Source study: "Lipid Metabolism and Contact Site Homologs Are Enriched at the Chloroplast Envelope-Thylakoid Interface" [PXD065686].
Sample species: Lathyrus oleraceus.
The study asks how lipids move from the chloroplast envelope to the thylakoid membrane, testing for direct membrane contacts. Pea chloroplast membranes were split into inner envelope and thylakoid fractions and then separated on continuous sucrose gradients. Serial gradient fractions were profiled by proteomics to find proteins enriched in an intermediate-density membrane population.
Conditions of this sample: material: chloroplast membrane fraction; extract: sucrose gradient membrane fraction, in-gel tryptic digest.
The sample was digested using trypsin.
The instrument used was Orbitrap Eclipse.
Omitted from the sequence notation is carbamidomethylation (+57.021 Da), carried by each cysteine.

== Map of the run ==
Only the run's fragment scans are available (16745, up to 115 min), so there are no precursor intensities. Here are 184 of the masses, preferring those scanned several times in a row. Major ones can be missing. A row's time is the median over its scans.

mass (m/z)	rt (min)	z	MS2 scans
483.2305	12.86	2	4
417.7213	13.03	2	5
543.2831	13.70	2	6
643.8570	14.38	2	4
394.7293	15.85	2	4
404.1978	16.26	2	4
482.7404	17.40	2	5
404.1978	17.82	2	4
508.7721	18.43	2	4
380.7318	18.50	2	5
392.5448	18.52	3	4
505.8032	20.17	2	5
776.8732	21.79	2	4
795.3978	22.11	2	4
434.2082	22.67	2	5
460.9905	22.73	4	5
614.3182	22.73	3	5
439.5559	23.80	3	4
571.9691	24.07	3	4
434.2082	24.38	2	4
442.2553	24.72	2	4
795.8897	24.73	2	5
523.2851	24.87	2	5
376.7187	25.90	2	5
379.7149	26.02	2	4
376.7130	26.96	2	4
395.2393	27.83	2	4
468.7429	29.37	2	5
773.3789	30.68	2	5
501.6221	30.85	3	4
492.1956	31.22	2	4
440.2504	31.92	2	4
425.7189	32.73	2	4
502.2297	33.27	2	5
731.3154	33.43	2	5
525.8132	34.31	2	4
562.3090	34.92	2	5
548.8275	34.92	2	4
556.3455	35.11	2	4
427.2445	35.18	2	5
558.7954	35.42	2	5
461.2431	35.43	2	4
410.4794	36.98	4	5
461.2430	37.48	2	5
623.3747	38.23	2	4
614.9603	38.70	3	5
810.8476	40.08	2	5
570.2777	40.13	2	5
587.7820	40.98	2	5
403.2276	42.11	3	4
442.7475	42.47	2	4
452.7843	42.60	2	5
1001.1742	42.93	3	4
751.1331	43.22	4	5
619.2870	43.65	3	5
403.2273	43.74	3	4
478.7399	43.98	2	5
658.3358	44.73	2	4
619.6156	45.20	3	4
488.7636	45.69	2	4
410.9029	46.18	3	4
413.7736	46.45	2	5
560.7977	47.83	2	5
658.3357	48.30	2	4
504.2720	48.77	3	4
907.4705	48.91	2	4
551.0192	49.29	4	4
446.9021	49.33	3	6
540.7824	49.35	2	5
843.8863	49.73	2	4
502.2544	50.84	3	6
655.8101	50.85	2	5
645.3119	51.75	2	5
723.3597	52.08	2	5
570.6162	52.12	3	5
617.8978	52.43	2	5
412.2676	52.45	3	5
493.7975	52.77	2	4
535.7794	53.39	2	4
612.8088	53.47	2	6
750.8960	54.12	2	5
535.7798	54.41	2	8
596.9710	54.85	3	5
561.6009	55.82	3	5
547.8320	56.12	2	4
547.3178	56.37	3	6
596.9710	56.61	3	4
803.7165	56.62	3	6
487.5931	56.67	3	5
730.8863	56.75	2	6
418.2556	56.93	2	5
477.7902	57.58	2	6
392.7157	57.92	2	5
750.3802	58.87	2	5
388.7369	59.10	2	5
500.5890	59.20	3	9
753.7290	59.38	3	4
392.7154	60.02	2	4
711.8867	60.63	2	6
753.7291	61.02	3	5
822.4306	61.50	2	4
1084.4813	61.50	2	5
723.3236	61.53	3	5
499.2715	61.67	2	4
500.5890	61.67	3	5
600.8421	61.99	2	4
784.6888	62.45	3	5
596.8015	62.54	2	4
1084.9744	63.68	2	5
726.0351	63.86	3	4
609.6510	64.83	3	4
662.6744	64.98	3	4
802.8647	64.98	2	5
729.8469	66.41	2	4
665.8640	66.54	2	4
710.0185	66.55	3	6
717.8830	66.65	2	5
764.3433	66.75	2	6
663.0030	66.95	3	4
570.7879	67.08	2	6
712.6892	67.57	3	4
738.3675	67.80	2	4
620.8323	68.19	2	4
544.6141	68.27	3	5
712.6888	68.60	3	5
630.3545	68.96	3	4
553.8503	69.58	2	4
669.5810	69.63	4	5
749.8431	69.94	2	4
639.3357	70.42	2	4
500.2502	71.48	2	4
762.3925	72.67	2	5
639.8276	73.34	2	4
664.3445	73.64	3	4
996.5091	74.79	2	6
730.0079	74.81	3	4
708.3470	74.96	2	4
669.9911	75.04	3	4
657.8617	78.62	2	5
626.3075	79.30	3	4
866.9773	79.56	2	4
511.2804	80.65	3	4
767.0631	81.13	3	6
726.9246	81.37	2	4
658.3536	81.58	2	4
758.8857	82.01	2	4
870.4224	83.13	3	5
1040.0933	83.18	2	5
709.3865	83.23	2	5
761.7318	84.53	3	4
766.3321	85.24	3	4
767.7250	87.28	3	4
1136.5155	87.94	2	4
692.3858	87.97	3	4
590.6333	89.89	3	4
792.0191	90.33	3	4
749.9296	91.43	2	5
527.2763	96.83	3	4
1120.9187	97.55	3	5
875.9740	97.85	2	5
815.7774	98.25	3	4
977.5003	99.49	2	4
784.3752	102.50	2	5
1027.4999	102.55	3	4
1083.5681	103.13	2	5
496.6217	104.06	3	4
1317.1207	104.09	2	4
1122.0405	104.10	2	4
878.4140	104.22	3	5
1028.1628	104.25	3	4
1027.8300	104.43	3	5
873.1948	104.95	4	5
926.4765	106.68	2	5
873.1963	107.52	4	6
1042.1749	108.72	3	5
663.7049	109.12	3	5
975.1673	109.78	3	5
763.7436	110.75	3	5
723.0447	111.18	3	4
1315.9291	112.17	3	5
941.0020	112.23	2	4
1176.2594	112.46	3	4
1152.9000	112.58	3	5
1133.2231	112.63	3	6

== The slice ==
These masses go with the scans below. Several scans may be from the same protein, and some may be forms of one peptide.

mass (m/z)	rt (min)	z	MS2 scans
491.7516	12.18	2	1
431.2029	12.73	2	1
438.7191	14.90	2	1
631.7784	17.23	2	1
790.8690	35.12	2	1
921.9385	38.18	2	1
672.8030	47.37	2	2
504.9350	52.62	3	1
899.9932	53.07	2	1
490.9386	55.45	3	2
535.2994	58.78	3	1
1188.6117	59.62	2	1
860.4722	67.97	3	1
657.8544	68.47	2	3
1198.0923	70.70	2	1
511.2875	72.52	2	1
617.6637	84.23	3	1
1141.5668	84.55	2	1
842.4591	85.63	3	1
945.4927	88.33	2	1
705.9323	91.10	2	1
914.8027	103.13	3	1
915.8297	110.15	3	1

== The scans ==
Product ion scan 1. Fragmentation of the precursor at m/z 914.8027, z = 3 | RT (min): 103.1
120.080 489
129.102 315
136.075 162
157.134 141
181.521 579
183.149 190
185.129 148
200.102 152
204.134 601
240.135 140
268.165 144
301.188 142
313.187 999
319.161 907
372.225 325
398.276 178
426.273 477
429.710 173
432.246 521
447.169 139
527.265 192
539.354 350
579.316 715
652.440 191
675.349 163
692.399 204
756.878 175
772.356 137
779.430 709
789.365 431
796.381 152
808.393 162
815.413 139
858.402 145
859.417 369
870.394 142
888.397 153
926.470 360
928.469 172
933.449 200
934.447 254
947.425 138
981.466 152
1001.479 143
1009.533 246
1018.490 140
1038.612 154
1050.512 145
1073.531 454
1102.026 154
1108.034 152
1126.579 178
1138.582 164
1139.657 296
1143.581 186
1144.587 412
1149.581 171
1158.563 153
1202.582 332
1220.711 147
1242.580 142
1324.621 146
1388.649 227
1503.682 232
Ions assigned:
313.187: b3
319.161: y3
579.316: y5
779.430: y7
204.134: y2
432.246: y4
120.080: F immonium
426.273: b4
1073.531: y9
926.470: y8
539.354: b5
1202.582: y10
129.102: y1-H2O
1139.657: b10
1009.533: y9-CH4SO
1503.682: y13
1388.649: y12
692.399: y6
652.440: b6
398.276: a4
1149.581: y20-H2O++
1138.582: y10-CH4SO
1038.612: b9
1102.026: y19++
1158.563: y20++
200.102: int(AQ)
185.129: b2
1220.711: b11-H2O
157.134: a2
Ranking:
* LAQLLIEKETVDGEEFM(ox)SLFIDGK isolated at M+1 (almost certain, 99%)
Source protein: AAA+ ATPase domain-containing protein (KIW84_050337, A0A9D5A987)

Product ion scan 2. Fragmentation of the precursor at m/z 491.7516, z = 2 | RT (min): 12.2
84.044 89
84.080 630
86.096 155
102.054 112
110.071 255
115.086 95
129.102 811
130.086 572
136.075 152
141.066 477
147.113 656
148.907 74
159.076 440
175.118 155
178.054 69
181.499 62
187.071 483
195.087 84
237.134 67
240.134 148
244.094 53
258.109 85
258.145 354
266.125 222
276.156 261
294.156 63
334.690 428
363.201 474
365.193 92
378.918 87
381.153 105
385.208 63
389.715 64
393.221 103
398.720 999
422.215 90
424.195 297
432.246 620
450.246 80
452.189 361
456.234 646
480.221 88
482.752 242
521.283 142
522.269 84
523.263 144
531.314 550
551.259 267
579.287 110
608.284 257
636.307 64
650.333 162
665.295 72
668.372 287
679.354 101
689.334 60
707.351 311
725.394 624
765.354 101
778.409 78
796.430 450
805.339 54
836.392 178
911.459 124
Ions assigned:
398.720: y8++
129.102: y1-H2O
147.113: y1
456.234: y9++
84.080: K-NH3 immonium
725.394: y7
432.246: y4
130.086: y1-NH3
531.314: y5
187.071: b2
363.201: y7++
796.430: y8
159.076: a2
334.690: y6++
452.189: b5
258.145: y2-H2O
707.351: b8
424.195: a5
668.372: y6
551.259: b6
276.156: y2
608.284: b7
110.071: H immonium
266.125: int(AGH)
836.392: b9
523.263: a6
911.459: y9
102.054: E immonium
381.153: int(DAGH)
679.354: a8
365.193: int(AGHV)
84.044: E-H2O immonium
258.109: b3
195.087: int(GH)
237.134: int(HV)
389.715: y8-H2O++
385.208: int(VGVE)
294.156: int(GHV)
689.334: b8-H2O
244.094: int(DAG)
Ranking:
* ADAGHVGVEK (almost certain, 99%)
Source protein: Chloroplast stem-loop binding protein of 41 kDa a (KIW84_061687, A0A9D4W580)

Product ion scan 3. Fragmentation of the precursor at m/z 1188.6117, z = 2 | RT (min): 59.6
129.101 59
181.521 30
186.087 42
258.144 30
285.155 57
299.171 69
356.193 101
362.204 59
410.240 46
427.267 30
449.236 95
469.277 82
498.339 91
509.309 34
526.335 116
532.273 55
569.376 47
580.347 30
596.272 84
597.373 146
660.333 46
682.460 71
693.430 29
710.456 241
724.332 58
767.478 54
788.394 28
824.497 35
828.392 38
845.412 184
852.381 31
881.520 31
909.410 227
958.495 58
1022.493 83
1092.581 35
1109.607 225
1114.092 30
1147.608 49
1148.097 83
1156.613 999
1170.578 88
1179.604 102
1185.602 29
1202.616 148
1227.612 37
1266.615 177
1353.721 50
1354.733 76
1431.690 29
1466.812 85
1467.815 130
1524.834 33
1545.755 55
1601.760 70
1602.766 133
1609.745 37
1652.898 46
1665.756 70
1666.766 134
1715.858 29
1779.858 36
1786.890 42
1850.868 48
Ions assigned:
710.456: b7
909.410: y8
1109.607: b13
845.412: y8-CH4SO
1266.615: y11
1202.616: y11-CH4SO
597.373: b6
1666.766: y17 isotope
1602.766: y17-CH4SO isotope
1467.815: b16 isotope
526.335: b5
1179.604: p-NH3++
356.193: int(GQVA)
449.236: y4
498.339: a5
1466.812: b16
596.272: y5
1022.493: y9
1354.733: b15 isotope
682.460: a7
1601.760: y17-CH4SO
1665.756: y17
299.171: int(IGQ)
362.204: y3
129.101: y1-H2O
958.495: y9-CH4SO
724.332: y6
285.155: int(GQV)
532.273: y5-CH4SO
767.478: b8
1353.721: b15
569.376: a6
660.333: y6-CH4SO
410.240: b4-NH3
1092.581: b13-NH3
824.497: b9
509.309: b5-NH3
881.520: b10
852.381: y7
258.144: y2-NH3
427.267: b4
580.347: b6-NH3
693.430: b7-NH3
788.394: y7-CH4SO
Ranking:
* KIGQVAIGGGGGNPFLGQQM(ox)SSQK isolated at M+1 (almost certain, 99%)
Source protein: AAA+ ATPase domain-containing protein (KIW84_050337, A0A9D5A987)

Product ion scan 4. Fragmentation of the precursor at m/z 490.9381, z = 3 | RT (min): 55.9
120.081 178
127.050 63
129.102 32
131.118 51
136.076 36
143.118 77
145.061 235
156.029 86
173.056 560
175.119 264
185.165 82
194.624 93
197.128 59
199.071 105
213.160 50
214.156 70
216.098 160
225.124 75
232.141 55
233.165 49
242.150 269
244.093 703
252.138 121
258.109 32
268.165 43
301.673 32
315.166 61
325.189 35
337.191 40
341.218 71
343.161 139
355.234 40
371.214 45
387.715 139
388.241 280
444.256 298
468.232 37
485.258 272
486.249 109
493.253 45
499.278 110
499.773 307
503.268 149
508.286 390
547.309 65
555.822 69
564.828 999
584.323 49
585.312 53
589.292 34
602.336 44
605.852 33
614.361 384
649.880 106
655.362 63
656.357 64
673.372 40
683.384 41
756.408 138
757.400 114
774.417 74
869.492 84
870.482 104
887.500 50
Ions assigned:
564.828: y10++
244.093: b3
173.056: b2
508.286: y9++
614.361: y11++
499.773: y9-NH3++
444.256: y8++
388.241: y3
485.258: y4-H2O
242.150: int(LQ)
175.119: y1
145.061: a2
216.098: a3
503.268: y4
343.161: b4
387.715: y7++
756.408: y7-H2O
252.138: y4++
757.400: y7-NH3
499.278: y9-H2O++
649.880: y12++
870.482: y8-NH3
194.624: y3++
869.492: y8-H2O
185.165: int(VL-CO)
774.417: y7
341.218: int(VLQ)
214.156: int(LQ-CO)
555.822: y10-H2O++
655.362: y6-H2O
315.166: a4
585.312: y5-NH3
213.160: int(VL)
887.500: y8
584.323: y5-H2O
371.214: y3-NH3
602.336: y5
355.234: int(LQL)
337.191: y6++
673.372: y6
605.852: y11-NH3++
301.673: y5++
Ranking:
* DGAVLQLTAVDGRR (almost certain, 99%)
Source protein: AAA+ ATPase domain-containing protein (KIW84_050337, A0A9D5A987)

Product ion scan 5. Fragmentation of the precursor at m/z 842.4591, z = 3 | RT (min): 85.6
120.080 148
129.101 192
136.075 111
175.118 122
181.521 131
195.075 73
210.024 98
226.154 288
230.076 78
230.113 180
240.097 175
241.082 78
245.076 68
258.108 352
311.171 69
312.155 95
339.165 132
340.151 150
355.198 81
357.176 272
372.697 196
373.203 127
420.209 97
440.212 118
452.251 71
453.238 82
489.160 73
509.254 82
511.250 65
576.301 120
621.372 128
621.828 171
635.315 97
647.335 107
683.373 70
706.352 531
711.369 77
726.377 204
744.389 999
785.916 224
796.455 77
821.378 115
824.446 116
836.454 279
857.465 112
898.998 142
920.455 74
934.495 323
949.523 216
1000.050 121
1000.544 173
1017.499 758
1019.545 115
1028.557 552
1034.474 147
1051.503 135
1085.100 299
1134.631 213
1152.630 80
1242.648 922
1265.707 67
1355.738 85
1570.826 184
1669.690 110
Ions assigned:
1242.648: y11
1017.499: y9
1028.557: y20++
706.352: y6
258.108: b2
1085.100: y21++
226.154: int(PK)
836.454: p-H2O+++
357.176: b3
785.916: y15++
949.523: y18++
1134.631: y22++
1570.826: y15
230.113: a2
240.097: b2-H2O
1000.544: y19++ isotope
621.828: y11++
340.151: b3-NH3
120.080: F immonium
898.998: y17++
339.165: b3-H2O
175.118: y1
1000.050: y19++
824.446: b8-H2O
1019.545: y20-H2O++
821.378: y7
635.315: y5
312.155: int(PVD)
1355.738: y12
453.238: b4-NH3
509.254: y9++
1152.630: b12-H2O
241.082: b2-NH3
711.369: b7-H2O
920.455: y8
452.251: b4-H2O
1265.707: b13-H2O
Ranking:
* QEVLGTTIIGGTIPKPVDAPESFR (almost certain, 99%)
Source protein: DNA-directed RNA polymerase subunit beta (rpoB, D5MAK7)

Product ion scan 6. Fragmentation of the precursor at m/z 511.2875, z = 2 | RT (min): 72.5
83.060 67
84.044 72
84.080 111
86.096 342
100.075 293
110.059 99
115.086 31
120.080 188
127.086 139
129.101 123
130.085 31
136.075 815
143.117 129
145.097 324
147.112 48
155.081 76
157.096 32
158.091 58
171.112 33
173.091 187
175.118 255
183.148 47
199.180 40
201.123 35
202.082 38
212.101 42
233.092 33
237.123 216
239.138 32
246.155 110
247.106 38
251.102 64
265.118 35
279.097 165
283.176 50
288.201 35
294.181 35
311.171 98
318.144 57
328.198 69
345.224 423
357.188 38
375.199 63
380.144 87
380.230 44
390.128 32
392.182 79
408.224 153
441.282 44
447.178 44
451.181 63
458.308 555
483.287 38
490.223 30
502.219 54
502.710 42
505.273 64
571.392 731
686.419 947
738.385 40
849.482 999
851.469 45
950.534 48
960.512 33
Ions assigned:
849.482: y7
686.419: y6
136.075: Y immonium
571.392: y5
458.308: y4
345.224: y3
86.096: L/I immonium
145.097: a2
175.118: y1
237.123: int(TY-CO)
173.091: b2
279.097: int(YD)
143.117: int(LG-CO)
380.144: int(TYD)
392.182: int(YDL)
155.081: b2-H2O
328.198: y3-NH3
251.102: int(YD-CO)
451.181: b4
158.091: y1-NH3
318.144: b3-H2O
950.534: y8
441.282: y4-NH3
247.106: int(TY-H2O)
288.201: y2
265.118: int(TY)
171.112: int(LG)
Ranking:
* ATYDLLGLR (almost certain, 99%)
Source protein: Obg-like ATPase 1 (KIW84_044067, A0A9D5ASJ5)

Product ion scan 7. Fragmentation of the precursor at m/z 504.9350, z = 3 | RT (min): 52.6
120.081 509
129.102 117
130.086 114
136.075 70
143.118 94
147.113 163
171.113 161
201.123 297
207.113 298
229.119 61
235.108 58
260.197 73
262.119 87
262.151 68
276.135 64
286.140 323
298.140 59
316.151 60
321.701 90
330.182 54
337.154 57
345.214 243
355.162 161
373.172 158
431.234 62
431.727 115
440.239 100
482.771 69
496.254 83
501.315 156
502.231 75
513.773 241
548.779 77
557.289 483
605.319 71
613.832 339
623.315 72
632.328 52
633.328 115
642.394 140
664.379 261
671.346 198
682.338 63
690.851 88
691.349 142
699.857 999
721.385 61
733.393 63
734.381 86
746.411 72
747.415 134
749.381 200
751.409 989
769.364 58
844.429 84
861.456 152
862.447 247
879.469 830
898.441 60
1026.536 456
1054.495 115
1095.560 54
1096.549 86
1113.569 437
Ions assigned: no ion series assigned
Ranking: no peptide assigned

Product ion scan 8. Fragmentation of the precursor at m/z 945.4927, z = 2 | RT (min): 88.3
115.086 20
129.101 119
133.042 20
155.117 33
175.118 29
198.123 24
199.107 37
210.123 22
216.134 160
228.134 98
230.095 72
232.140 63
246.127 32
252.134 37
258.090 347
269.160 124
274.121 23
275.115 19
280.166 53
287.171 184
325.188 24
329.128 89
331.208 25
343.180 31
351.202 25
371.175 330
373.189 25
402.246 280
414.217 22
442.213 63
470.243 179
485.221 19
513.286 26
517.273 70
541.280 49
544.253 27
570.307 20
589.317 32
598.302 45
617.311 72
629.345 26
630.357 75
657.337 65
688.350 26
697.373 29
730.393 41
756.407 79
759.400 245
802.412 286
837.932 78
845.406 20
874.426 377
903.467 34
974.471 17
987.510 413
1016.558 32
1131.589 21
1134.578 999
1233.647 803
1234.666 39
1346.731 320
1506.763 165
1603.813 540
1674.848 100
Ions assigned:
1134.578: y10
1233.647: y11
1603.813: y14
987.510: y9
874.426: y8
258.090: int(PC)
371.175: int(PCI)
1346.731: y12
802.412: y14++
402.246: y4
759.400: y7
287.171: b3
470.243: int(PCIV)
1506.763: y13
216.134: b2
269.160: b3-H2O
1674.848: y15
228.134: int(AVG)
329.128: int(APC)
756.407: b7
837.932: y15++
630.357: y6
230.095: int(PC-CO)
617.311: int(PCIVF)
517.273: y5
657.337: b6
232.140: y2
442.213: int(APCI)
730.393: int(PCIVFI)
199.107: b2-NH3
903.467: b8
1016.558: b9
246.127: int(CI-CO)
175.118: y1
544.253: b5
629.345: a6
331.208: y3
373.189: int(CIV)
198.123: b2-H2O
274.121: int(CI)
1131.589: b10
133.042: C(cam) immonium
Ranking:
* SKAPCIVFIDEIDAVGR (almost certain, 99%)
Source protein: AAA+ ATPase domain-containing protein (KIW84_050337, A0A9D5A987)

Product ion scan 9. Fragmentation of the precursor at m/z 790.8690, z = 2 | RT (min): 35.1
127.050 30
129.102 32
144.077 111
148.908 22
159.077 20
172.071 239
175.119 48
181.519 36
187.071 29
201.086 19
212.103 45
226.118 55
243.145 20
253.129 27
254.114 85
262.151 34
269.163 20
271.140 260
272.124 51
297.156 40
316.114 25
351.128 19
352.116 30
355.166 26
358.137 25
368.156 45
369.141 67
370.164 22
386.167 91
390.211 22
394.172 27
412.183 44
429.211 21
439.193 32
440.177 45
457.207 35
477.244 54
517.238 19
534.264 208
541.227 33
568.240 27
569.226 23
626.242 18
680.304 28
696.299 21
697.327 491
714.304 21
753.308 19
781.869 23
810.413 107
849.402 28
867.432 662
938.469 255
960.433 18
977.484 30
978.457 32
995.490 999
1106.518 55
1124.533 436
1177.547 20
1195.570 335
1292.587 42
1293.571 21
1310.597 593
Ions assigned:
995.490: y10
867.432: y8
1310.597: y13
697.327: y6
1124.533: y11
1195.570: y12
271.140: b3
938.469: y9
172.071: b2
534.264: y5
144.077: a2
810.413: y7
386.167: b4
254.114: b3-NH3
369.141: b4-NH3
1106.518: y11-H2O
477.244: y4
272.124: int(GVD)
175.119: y1
368.156: b4-H2O
440.177: b5-NH3
1292.587: y13-H2O
457.207: b5
262.151: y2
439.193: b5-H2O
978.457: y10-NH3
977.484: y10-H2O
187.071: int(DA)
680.304: y6-NH3
253.129: b3-H2O
568.240: b6-H2O
316.114: int(DAE)
781.869: p-H2O++
569.226: b6-NH3
390.211: y3
429.211: a5
696.299: b8-H2O
714.304: b8
1293.571: y13-NH3
243.145: a3
159.077: int(DA-CO)
201.086: int(AE)
517.238: y5-NH3
626.242: b7-NH3
Ranking:
* NGVDAEGAGIYGSQSR (almost certain, 99%)
Source protein: Protein LHCP TRANSLOCATION DEFECT (KIW84_056041, A0A9D4WX57)

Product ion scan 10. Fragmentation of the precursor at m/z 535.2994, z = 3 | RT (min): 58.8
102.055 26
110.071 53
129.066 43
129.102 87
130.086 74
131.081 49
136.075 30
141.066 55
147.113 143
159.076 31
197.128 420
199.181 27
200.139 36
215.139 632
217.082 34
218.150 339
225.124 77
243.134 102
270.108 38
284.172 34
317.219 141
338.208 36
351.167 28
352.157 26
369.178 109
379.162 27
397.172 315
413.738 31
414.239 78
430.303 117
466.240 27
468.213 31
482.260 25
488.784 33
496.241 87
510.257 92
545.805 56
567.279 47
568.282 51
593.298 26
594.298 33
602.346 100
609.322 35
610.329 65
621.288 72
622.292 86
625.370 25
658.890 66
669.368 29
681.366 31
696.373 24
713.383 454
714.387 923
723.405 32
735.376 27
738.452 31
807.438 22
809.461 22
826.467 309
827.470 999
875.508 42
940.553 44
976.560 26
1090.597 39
Ions assigned:
147.113: y1
602.346: y10++
129.102: y1-H2O
130.086: y1-NH3
658.890: y11++
545.805: y9++
141.066: b2-H2O
110.071: H immonium
131.081: a2
875.508: y7
1090.597: y9
270.108: b3-H2O
284.172: y2
488.784: y8++
723.405: y12++
738.452: y6
159.076: b2
102.055: E immonium
976.560: y8
625.370: y5
Ranking:
* ASEIINTHIDILHK (highly likely, 90%)
Source protein: AAA+ ATPase domain-containing protein (KIW84_050337, A0A9D5A987)

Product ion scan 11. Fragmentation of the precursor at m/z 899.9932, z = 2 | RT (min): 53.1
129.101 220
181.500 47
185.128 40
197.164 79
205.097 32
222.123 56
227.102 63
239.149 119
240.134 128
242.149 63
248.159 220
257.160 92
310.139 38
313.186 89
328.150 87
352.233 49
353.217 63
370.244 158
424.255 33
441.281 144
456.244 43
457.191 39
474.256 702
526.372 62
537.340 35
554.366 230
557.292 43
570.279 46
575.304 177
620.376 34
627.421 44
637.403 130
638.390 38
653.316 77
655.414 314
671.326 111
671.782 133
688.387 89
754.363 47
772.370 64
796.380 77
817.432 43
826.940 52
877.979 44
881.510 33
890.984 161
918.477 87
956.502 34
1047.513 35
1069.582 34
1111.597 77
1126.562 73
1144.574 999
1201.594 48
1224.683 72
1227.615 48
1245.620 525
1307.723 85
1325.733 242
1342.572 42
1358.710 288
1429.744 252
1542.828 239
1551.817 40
Ions assigned:
1144.574: y10
474.256: y4
1245.620: y11
655.414: b6
1358.710: y12
1429.744: y13
1325.733: b12
1542.828: y14
554.366: b5
129.101: y1-H2O
248.159: y2
575.304: y5
890.984: p-H2O++
370.244: b3
441.281: b4
637.403: b6-H2O
240.134: b2-NH3
239.149: b2-H2O
671.326: int(PETELT)
257.160: b2
313.186: int(QLA)
688.387: y6
918.477: y8
328.150: int(TPE)
1307.723: b12-H2O
1111.597: b10
1126.562: y10-H2O
1224.683: b11
353.217: b3-NH3
227.102: int(PE)
242.149: int(QL)
526.372: a5
826.940: b15++
352.233: b3-H2O
1227.615: y11-H2O
570.279: int(PETEL)
627.421: a6
456.244: y4-H2O
817.432: y7
557.292: y5-H2O
1551.817: b14
185.128: int(LA)
457.191: int(PETE)
638.390: b6-NH3
310.139: int(TPE-H2O)
537.340: b5-NH3
1047.513: y9
881.510: b8
424.255: b4-NH3
Ranking:
* KQLALTPETELTPETK (almost certain, 99%)
Source protein: Acyl carrier protein (KIW84_071016, A0A9D4ZVC3)

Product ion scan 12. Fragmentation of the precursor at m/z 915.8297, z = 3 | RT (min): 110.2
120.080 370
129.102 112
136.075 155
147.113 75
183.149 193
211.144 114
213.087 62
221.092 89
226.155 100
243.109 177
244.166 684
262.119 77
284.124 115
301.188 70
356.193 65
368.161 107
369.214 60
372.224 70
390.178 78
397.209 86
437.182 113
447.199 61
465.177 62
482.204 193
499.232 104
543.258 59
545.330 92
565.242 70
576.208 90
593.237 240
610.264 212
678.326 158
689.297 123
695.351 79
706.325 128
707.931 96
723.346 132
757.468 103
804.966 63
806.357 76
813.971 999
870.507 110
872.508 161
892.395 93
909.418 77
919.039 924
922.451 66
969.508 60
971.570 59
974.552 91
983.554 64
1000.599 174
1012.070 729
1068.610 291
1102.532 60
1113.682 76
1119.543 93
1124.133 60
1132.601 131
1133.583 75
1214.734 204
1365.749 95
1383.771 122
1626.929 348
Ions assigned:
813.971: y15++
919.039: y17++
1012.070: y19++
244.166: y2
120.080: F immonium
1626.929: y15
1068.610: y20++
593.237: b5-NH3
610.264: b5
1214.734: y11
183.149: int(PL-CO)
482.204: b4
243.109: int(NQ)
1000.599: y9
872.508: y8
136.075: Y immonium
723.346: b6
706.325: b6-NH3
284.124: int(GEP)
211.144: int(PL)
129.102: y1-H2O
870.507: y16++
368.161: b3
226.155: y2-H2O
707.931: y13++
892.395: b8-NH3
1119.543: b10
545.330: y5
974.552: y18-H2O++
221.092: b2
397.209: int(IGEP)
695.351: a6
390.178: int(FNQ)
909.418: b8
262.119: int(FN)
1113.682: y10
147.113: y1
356.193: int(NQI)
983.554: y18++
804.966: y15-H2O++
213.087: int(PD)
465.177: b4-NH3
447.199: int(GFNQ)
1124.133: y21-NH3++
1102.532: b10-NH3
Ranking:
* YGFNQIGEPLPDTVTLKDVITSLPK (almost certain, 99%)
Source protein: Omega-6 fatty acid desaturase (KIW84_040250, A0A9D4X867)

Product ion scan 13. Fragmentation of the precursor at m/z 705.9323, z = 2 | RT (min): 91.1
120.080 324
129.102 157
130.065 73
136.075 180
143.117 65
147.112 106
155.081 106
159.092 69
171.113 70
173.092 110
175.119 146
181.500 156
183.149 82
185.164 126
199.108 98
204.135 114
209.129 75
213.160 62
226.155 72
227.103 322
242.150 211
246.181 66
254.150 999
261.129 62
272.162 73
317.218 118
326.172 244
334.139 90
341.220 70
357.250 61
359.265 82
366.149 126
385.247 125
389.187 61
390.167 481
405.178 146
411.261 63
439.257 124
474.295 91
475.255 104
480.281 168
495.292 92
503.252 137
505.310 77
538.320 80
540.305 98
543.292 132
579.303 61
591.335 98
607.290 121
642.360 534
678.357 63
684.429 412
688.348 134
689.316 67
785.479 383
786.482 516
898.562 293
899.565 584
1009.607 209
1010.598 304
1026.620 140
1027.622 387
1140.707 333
Ions assigned:
254.150: b3-H2O
684.429: y6
785.479: y7
898.562: y8
326.172: int(PID)
1009.607: y9-NH3
129.102: y1-H2O
1026.620: y9
385.247: b4
439.257: int(PIDI)
173.092: b2
147.112: y1
155.081: b2-H2O
495.292: b5-H2O
474.295: y4
359.265: y3
538.320: int(PIDIV)
272.162: b3
341.220: int(VLQ)
246.181: y2
357.250: a4
Ranking:
* ATVLQLTPIDIVK (almost certain, 99%)
Source protein: Protein-S-isoprenylcysteine O-methyltransferase (KIW84_044580, A0A9D4XKX7)

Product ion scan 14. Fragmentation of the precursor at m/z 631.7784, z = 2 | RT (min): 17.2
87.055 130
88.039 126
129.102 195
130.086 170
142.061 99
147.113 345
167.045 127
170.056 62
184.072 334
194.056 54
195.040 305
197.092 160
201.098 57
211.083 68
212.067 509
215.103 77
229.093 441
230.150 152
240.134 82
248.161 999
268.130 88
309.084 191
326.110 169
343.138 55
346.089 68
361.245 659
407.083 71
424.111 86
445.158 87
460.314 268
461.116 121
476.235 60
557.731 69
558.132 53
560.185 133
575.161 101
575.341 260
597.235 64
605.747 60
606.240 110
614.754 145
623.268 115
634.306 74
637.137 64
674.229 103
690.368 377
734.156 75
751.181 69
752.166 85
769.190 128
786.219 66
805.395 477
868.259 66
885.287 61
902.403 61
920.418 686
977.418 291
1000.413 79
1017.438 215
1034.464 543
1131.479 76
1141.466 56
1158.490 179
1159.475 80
Ions assigned:
248.161: y2
920.418: y8
361.245: y3
1034.464: y9
212.067: b2-NH3
805.395: y7
229.093: b2
690.368: y6
147.113: y1
460.314: y4
575.341: y5
1017.438: y9-NH3
129.102: y1-H2O
130.086: y1-NH3
326.110: b3-NH3
230.150: y2-H2O
87.055: a1
88.039: D immonium
461.116: int(DDDD)
623.268: p-NH3++
445.158: int(DDDV)
215.103: int(DV)
1131.479: y10-NH3
346.089: int(DDD)
211.083: b2-H2O
786.219: b7-NH3
902.403: y8-H2O
885.287: b8-NH3
201.098: a2
343.138: b3
Ranking:
* NNNDDDDVITK (almost certain, 99%)
Source protein: Uncharacterized protein (KIW84_012798, A0A9D5BIE5)

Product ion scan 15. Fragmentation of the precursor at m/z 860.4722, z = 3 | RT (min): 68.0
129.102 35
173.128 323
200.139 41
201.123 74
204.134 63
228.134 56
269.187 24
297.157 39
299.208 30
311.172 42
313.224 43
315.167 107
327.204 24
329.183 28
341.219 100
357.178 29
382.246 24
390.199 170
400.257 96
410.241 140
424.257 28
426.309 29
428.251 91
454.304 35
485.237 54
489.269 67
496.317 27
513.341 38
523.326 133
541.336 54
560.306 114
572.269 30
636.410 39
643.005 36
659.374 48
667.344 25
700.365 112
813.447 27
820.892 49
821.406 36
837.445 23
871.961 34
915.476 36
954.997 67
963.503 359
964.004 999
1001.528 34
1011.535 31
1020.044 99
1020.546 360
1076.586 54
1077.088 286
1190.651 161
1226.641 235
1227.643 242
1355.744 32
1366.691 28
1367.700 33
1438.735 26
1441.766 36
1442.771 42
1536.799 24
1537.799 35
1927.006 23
Ions assigned:
963.503: y20++
173.128: a2
1227.643: y13 isotope
1226.641: y13
390.199: y4
410.241: b5-H2O
523.326: b6-H2O
560.306: y6
315.167: b4
341.219: int(GGII)
1020.044: y21++
400.257: a5
428.251: b5
201.123: b2
954.997: y20-NH3++
489.269: y5
204.134: y2
228.134: int(GGI)
485.237: int(PSTAQ)
541.336: b6
1076.586: y22++
659.374: y7
1442.771: y15 isotope
636.410: b7-H2O
297.157: b4-H2O
513.341: a6
1441.766: y15
129.102: y1-H2O
1001.528: y11
1011.535: y21-NH3++
572.269: int(PSTAQS)
357.178: int(PSTA)
327.204: int(VGGI)
Ranking:
* TVGGIILPSTAQSKPQGGEVVAVGEGK (almost certain, 99%)
Source protein: 20 kDa chaperonin, chloroplastic (KIW84_040675, A0A9D4X7V9)

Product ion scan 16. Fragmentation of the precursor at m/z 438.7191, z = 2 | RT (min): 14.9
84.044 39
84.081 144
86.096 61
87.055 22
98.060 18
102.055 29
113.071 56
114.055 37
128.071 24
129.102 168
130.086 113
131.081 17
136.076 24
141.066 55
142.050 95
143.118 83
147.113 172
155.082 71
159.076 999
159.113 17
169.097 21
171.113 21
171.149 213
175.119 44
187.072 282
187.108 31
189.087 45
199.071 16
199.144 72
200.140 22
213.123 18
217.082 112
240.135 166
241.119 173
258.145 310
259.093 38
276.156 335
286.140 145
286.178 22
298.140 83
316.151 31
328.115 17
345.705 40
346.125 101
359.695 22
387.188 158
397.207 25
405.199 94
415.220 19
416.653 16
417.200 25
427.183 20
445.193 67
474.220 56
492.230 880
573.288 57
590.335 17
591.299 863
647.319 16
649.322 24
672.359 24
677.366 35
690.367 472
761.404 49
Ions assigned:
159.076: a2
492.230: y4
591.299: y5
690.367: y6
276.156: y2
258.145: a3
187.072: b2
171.149: int(VV-CO)
147.113: y1
129.102: y1-H2O
387.188: y3-H2O
286.140: b3
84.081: K-NH3 immonium
130.086: y1-NH3
217.082: int(SE)
346.125: int(SEE)
405.199: y3
298.140: int(VSE-H2O)
143.118: int(AV-CO)
199.144: int(VV)
445.193: int(VSEE)
573.288: y5-H2O
474.220: y4-H2O
761.404: y7
189.087: int(SE-CO)
84.044: E-H2O immonium
259.093: int(EE)
187.108: int(VS)
316.151: int(VSE)
102.055: E immonium
672.359: y6-H2O
286.178: int(VVS)
169.097: int(VS-H2O)
171.113: int(AV)
415.220: int(VVSE)
328.115: int(SEE-H2O)
159.113: int(VS-CO)
199.071: int(SE-H2O)
Ranking:
* N(deam)AVVSEEK (almost certain, 99%)
Source protein: AAA+ ATPase domain-containing protein (KIW84_050337, A0A9D5A987)

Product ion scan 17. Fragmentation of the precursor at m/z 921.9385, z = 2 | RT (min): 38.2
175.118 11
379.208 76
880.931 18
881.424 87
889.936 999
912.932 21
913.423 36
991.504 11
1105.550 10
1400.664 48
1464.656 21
Ions assigned:
889.936: p-CH4SO++
379.208: y3
1400.664: b17-CH4SO
913.423: p-NH3++
912.932: p-H2O++
1464.656: b17
991.504: b12
175.118: y1
1105.550: b14
Ranking:
* RGQGGPGGPGGLGGPM(ox)DFGR (about even, 60%)
Source protein: AAA+ ATPase domain-containing protein (KIW84_050337, A0A9D5A987), if the peptide is right

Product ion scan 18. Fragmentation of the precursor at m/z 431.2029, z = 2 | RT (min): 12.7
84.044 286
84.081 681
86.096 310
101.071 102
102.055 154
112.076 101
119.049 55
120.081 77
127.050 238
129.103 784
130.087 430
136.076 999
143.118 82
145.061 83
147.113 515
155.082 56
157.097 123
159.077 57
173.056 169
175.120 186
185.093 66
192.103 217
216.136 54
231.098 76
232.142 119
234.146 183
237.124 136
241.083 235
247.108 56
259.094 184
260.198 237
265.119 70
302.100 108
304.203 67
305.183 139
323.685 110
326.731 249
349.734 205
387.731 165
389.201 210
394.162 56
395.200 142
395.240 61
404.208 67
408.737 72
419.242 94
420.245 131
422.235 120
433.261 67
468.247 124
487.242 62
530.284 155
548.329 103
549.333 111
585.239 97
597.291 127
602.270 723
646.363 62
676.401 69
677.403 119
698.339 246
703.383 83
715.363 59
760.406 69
Ions assigned:
136.076: Y immonium
129.103: y1-H2O
84.081: K-NH3 immonium
147.113: y1
130.087: y1-NH3
84.044: E-H2O immonium
698.339: y6
234.146: y2
102.055: E immonium
305.183: y3
237.124: a2
597.291: y5
468.247: y4
265.119: b2
394.162: b3
247.108: b2-H2O
216.136: y2-H2O
Ranking:
* YTEYASK (almost certain, 99%)
Source protein: Protein-S-isoprenylcysteine O-methyltransferase (KIW84_044580, A0A9D4XKX7)

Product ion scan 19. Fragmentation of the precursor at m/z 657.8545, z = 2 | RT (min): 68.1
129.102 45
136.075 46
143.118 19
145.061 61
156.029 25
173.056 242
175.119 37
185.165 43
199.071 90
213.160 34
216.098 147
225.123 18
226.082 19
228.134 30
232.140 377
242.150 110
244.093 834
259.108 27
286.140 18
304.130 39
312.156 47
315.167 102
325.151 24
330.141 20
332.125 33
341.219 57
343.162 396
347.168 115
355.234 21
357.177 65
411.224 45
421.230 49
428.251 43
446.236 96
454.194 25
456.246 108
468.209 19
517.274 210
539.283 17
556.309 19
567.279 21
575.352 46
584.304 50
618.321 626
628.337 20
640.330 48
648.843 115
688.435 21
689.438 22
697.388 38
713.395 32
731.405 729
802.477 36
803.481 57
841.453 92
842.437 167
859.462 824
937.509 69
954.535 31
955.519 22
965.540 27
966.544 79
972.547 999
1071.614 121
Relative to scan 4, this peptide measures about 156.10 Da lighter. Shared peaks include scan 4's b2, b3, b4 and y1. Shifted by that mass: scan 4's y3 to 232.140 (y2 here), y4 to 347.168 (y3 here), y5 to 446.236 (y4 here), y6 to 517.274 (y5 here), y7 to 618.321 (y6 here).
Ions assigned:
972.547: y9
244.093: b3
859.462: y8
731.405: y7
618.321: y6
343.162: b4
232.140: y2
173.056: b2
517.274: y5
842.437: y8-NH3
216.098: a3
1071.614: y10
648.843: p-H2O++
347.168: y3
242.150: int(LQ)
456.246: b5
315.167: a4
446.236: y4
841.453: y8-H2O
145.061: a2
341.219: int(VLQ)
584.304: b6
421.230: y8-H2O++
185.165: int(VL-CO)
428.251: a5
697.388: b7
175.119: y1
213.160: int(VL)
713.395: y7-H2O
954.535: y9-H2O
228.134: int(GAV)
325.151: b4-H2O
955.519: y9-NH3
567.279: b6-NH3
355.234: int(LQL)
330.141: y3-NH3
556.309: a6
226.082: b3-H2O
286.140: int(AVD)
Ranking:
* DGAVLQLTAVDGR (almost certain, 99%)
Source protein: AAA+ ATPase domain-containing protein (KIW84_050337, A0A9D5A987)

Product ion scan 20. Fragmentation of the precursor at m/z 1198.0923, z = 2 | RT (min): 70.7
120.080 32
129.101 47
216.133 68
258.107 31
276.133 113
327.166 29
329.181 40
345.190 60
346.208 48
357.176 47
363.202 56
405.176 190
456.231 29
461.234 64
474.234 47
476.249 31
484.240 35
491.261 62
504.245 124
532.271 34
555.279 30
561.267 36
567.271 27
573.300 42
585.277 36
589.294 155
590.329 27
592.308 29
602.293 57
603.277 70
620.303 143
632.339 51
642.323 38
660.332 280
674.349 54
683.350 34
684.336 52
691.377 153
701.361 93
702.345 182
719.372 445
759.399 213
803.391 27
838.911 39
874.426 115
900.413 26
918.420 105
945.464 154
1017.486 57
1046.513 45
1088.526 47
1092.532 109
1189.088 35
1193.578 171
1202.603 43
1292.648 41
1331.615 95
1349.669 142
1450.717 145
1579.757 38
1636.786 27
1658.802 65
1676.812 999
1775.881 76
Ions assigned:
1676.812: y17
719.372: b6
660.332: y7
759.399: y8
405.176: int(FQE)
702.345: b6-NH3
1193.578: y12
589.294: y6
945.464: b8
691.377: a6
1450.717: b13
620.303: b5
1349.669: y14
504.245: int(FQEV)
874.426: y9
276.133: int(FQ)
1092.532: y11
701.361: b6-H2O
1775.881: y18
603.277: b5-NH3
216.133: b2
1658.802: y17-H2O
461.234: y4
491.261: b4
345.190: b3-H2O
602.293: b5-H2O
363.202: b3
346.208: y3
129.101: y1-H2O
474.234: b4-NH3
357.176: int(QEV)
1046.513: b9
1202.603: b11
1292.648: y13
329.181: y3-NH3
838.911: y17++
1579.757: y16
642.323: y7-H2O
1189.088: p-H2O++
484.240: int(PETGV)
532.271: y5
120.080: F immonium
258.107: int(QE)
592.308: a5
1636.786: b15
Ranking:
* SKFQEVPETGVTFADVAGADQAK (almost certain, 99%)
Source protein: AAA+ ATPase domain-containing protein (KIW84_050337, A0A9D5A987)

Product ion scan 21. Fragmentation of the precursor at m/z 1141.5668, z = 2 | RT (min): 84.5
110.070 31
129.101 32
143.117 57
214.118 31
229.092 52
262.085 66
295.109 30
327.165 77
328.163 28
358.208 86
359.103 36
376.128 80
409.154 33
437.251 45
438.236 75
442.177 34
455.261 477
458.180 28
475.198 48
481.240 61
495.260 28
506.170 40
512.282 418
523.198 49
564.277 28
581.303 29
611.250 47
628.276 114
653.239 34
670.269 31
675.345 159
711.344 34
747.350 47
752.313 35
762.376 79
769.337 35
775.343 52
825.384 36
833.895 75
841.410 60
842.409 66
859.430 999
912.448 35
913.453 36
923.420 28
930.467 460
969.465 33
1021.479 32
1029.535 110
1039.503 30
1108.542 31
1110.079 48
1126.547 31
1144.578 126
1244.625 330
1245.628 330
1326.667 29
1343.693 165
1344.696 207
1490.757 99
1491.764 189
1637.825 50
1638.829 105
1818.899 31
Ions assigned: no ion series assigned
Ranking: none found

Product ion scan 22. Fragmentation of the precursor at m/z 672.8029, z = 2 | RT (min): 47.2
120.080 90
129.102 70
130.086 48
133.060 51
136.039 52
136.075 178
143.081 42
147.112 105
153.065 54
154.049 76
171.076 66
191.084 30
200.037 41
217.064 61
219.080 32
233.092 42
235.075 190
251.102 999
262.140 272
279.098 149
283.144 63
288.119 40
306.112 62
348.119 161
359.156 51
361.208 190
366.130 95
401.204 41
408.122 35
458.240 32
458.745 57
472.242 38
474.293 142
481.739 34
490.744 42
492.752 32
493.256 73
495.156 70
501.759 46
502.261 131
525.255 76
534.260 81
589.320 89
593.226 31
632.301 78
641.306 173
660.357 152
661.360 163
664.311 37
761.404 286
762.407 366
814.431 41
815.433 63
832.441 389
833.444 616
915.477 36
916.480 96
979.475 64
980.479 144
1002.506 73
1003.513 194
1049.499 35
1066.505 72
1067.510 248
Ions assigned:
251.102: a2
832.441: y8
761.404: y7
262.140: y2
235.075: int(SM(ox))
361.208: y3
136.075: Y immonium
348.119: b3-H2O
660.357: y6
279.098: b2
474.293: y4
147.112: y1
366.130: b3
589.320: y5
1002.506: y10-CH4SO
1066.505: y10
495.156: b4-H2O
129.102: y1-H2O
979.475: y9
306.112: int(SM(ox)A)
217.064: int(SM(ox)-H2O)
359.156: int(ATAD)
130.086: y1-NH3
401.204: int(TADI)
814.431: y8-H2O
288.119: int(TAD)
915.477: y9-CH4SO
219.080: int(M(ox)A)
191.084: int(M(ox)A-CO)
Ranking:
* DYSM(ox)ATADIVDK (almost certain, 99%)
Source protein: AAA+ ATPase domain-containing protein (KIW84_050337, A0A9D5A987)

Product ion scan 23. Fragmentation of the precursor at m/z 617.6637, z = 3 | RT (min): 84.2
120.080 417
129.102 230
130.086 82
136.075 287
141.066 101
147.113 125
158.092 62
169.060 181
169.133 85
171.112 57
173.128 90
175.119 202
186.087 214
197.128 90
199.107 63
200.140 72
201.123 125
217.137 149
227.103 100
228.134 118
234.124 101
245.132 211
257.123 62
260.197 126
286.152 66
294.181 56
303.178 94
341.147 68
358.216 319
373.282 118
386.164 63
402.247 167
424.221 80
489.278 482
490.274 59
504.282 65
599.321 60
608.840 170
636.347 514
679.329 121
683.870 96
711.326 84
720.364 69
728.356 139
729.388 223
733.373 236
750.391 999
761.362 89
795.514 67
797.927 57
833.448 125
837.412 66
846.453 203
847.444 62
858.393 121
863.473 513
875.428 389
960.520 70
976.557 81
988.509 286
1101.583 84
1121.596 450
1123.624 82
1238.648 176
Ions assigned:
750.391: y6
636.347: y5
863.473: y7
489.278: y4
120.080: F immonium
875.428: b8
988.509: b9
733.373: y6-NH3
186.087: b2
846.453: y7-NH3
175.119: y1
169.060: b2-NH3
1238.648: y10
402.247: y3
728.356: b7
833.448: y14++
858.393: b8-NH3
228.134: int(LN)
683.870: y11++
303.178: y2
711.326: b7-NH3
1101.583: b10
1123.624: y9
976.557: y8
200.140: int(LN-CO)
960.520: a9
286.152: y2-NH3
504.282: int(KDFI)
386.164: b4
257.123: b3
158.092: a2
599.321: b11-H2O++
797.927: y13++
Ranking:
* ANAEVKDFILNFSVQR (almost certain, 99%)
Source protein: Protein LHCP TRANSLOCATION DEFECT (KIW84_056041, A0A9D4WX57)

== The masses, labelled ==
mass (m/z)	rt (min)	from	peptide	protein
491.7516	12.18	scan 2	ADAGHVGVEK	Chloroplast stem-loop binding protein of 41 kDa a (A0A9D4W580)
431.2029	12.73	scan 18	YTEYASK	Protein-S-isoprenylcysteine O-methyltransferase (A0A9D4XKX7)
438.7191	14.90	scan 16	N(deam)AVVSEEK	AAA+ ATPase domain-containing protein (A0A9D5A987)
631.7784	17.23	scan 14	NNNDDDDVITK	Uncharacterized protein (A0A9D5BIE5)
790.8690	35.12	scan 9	NGVDAEGAGIYGSQSR	Protein LHCP TRANSLOCATION DEFECT (A0A9D4WX57)
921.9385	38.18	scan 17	RGQGGPGGPGGLGGPM(ox)DFGR (uncertain)	AAA+ ATPase domain-containing protein (A0A9D5A987), if the peptide is right
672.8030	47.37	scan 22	DYSM(ox)ATADIVDK	AAA+ ATPase domain-containing protein (A0A9D5A987)
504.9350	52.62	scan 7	unlabelled	-
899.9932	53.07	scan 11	KQLALTPETELTPETK	Acyl carrier protein (A0A9D4ZVC3)
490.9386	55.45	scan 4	DGAVLQLTAVDGRR	AAA+ ATPase domain-containing protein (A0A9D5A987)
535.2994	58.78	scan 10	ASEIINTHIDILHK	AAA+ ATPase domain-containing protein (A0A9D5A987)
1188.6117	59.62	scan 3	KIGQVAIGGGGGNPFLGQQM(ox)SSQK isolated at M+1	AAA+ ATPase domain-containing protein (A0A9D5A987)
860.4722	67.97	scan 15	TVGGIILPSTAQSKPQGGEVVAVGEGK	20 kDa chaperonin, chloroplastic (A0A9D4X7V9)
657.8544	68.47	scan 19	DGAVLQLTAVDGR	AAA+ ATPase domain-containing protein (A0A9D5A987)
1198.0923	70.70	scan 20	SKFQEVPETGVTFADVAGADQAK	AAA+ ATPase domain-containing protein (A0A9D5A987)
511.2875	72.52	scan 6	ATYDLLGLR	Obg-like ATPase 1 (A0A9D5ASJ5)
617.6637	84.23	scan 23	ANAEVKDFILNFSVQR	Protein LHCP TRANSLOCATION DEFECT (A0A9D4WX57)
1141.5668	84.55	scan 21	unlabelled	-
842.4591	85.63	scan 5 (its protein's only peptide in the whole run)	QEVLGTTIIGGTIPKPVDAPESFR	rpoB (rests on one peptide)
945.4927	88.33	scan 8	SKAPCIVFIDEIDAVGR	AAA+ ATPase domain-containing protein (A0A9D5A987)
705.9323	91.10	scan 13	ATVLQLTPIDIVK	Protein-S-isoprenylcysteine O-methyltransferase (A0A9D4XKX7)
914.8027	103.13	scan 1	LAQLLIEKETVDGEEFM(ox)SLFIDGK isolated at M+1	AAA+ ATPase domain-containing protein (A0A9D5A987)
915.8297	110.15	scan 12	YGFNQIGEPLPDTVTLKDVITSLPK	Omega-6 fatty acid desaturase (A0A9D4X867)

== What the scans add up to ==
- Scans 1, 3, 4, 8, 10, 16, 19, 20 and 22: 9 peptides of AAA+ ATPase domain-containing protein (KIW84_050337, A0A9D5A987). These scans cover residues 155-168, 246-268, 349-365, 507-514, 622-657 and 670-707 of its 713 residues. Scan 17 may belong here too.
- Scans 9 and 23: 2 peptides of Protein LHCP TRANSLOCATION DEFECT (KIW84_056041, A0A9D4WX57). These scans cover residues 66-81 and 159-174 of its 175 residues.
- Scans 13 and 18: 2 peptides of Protein-S-isoprenylcysteine O-methyltransferase (KIW84_044580, A0A9D4XKX7). These scans cover residues 112-124 and 386-392 of its 412 residues.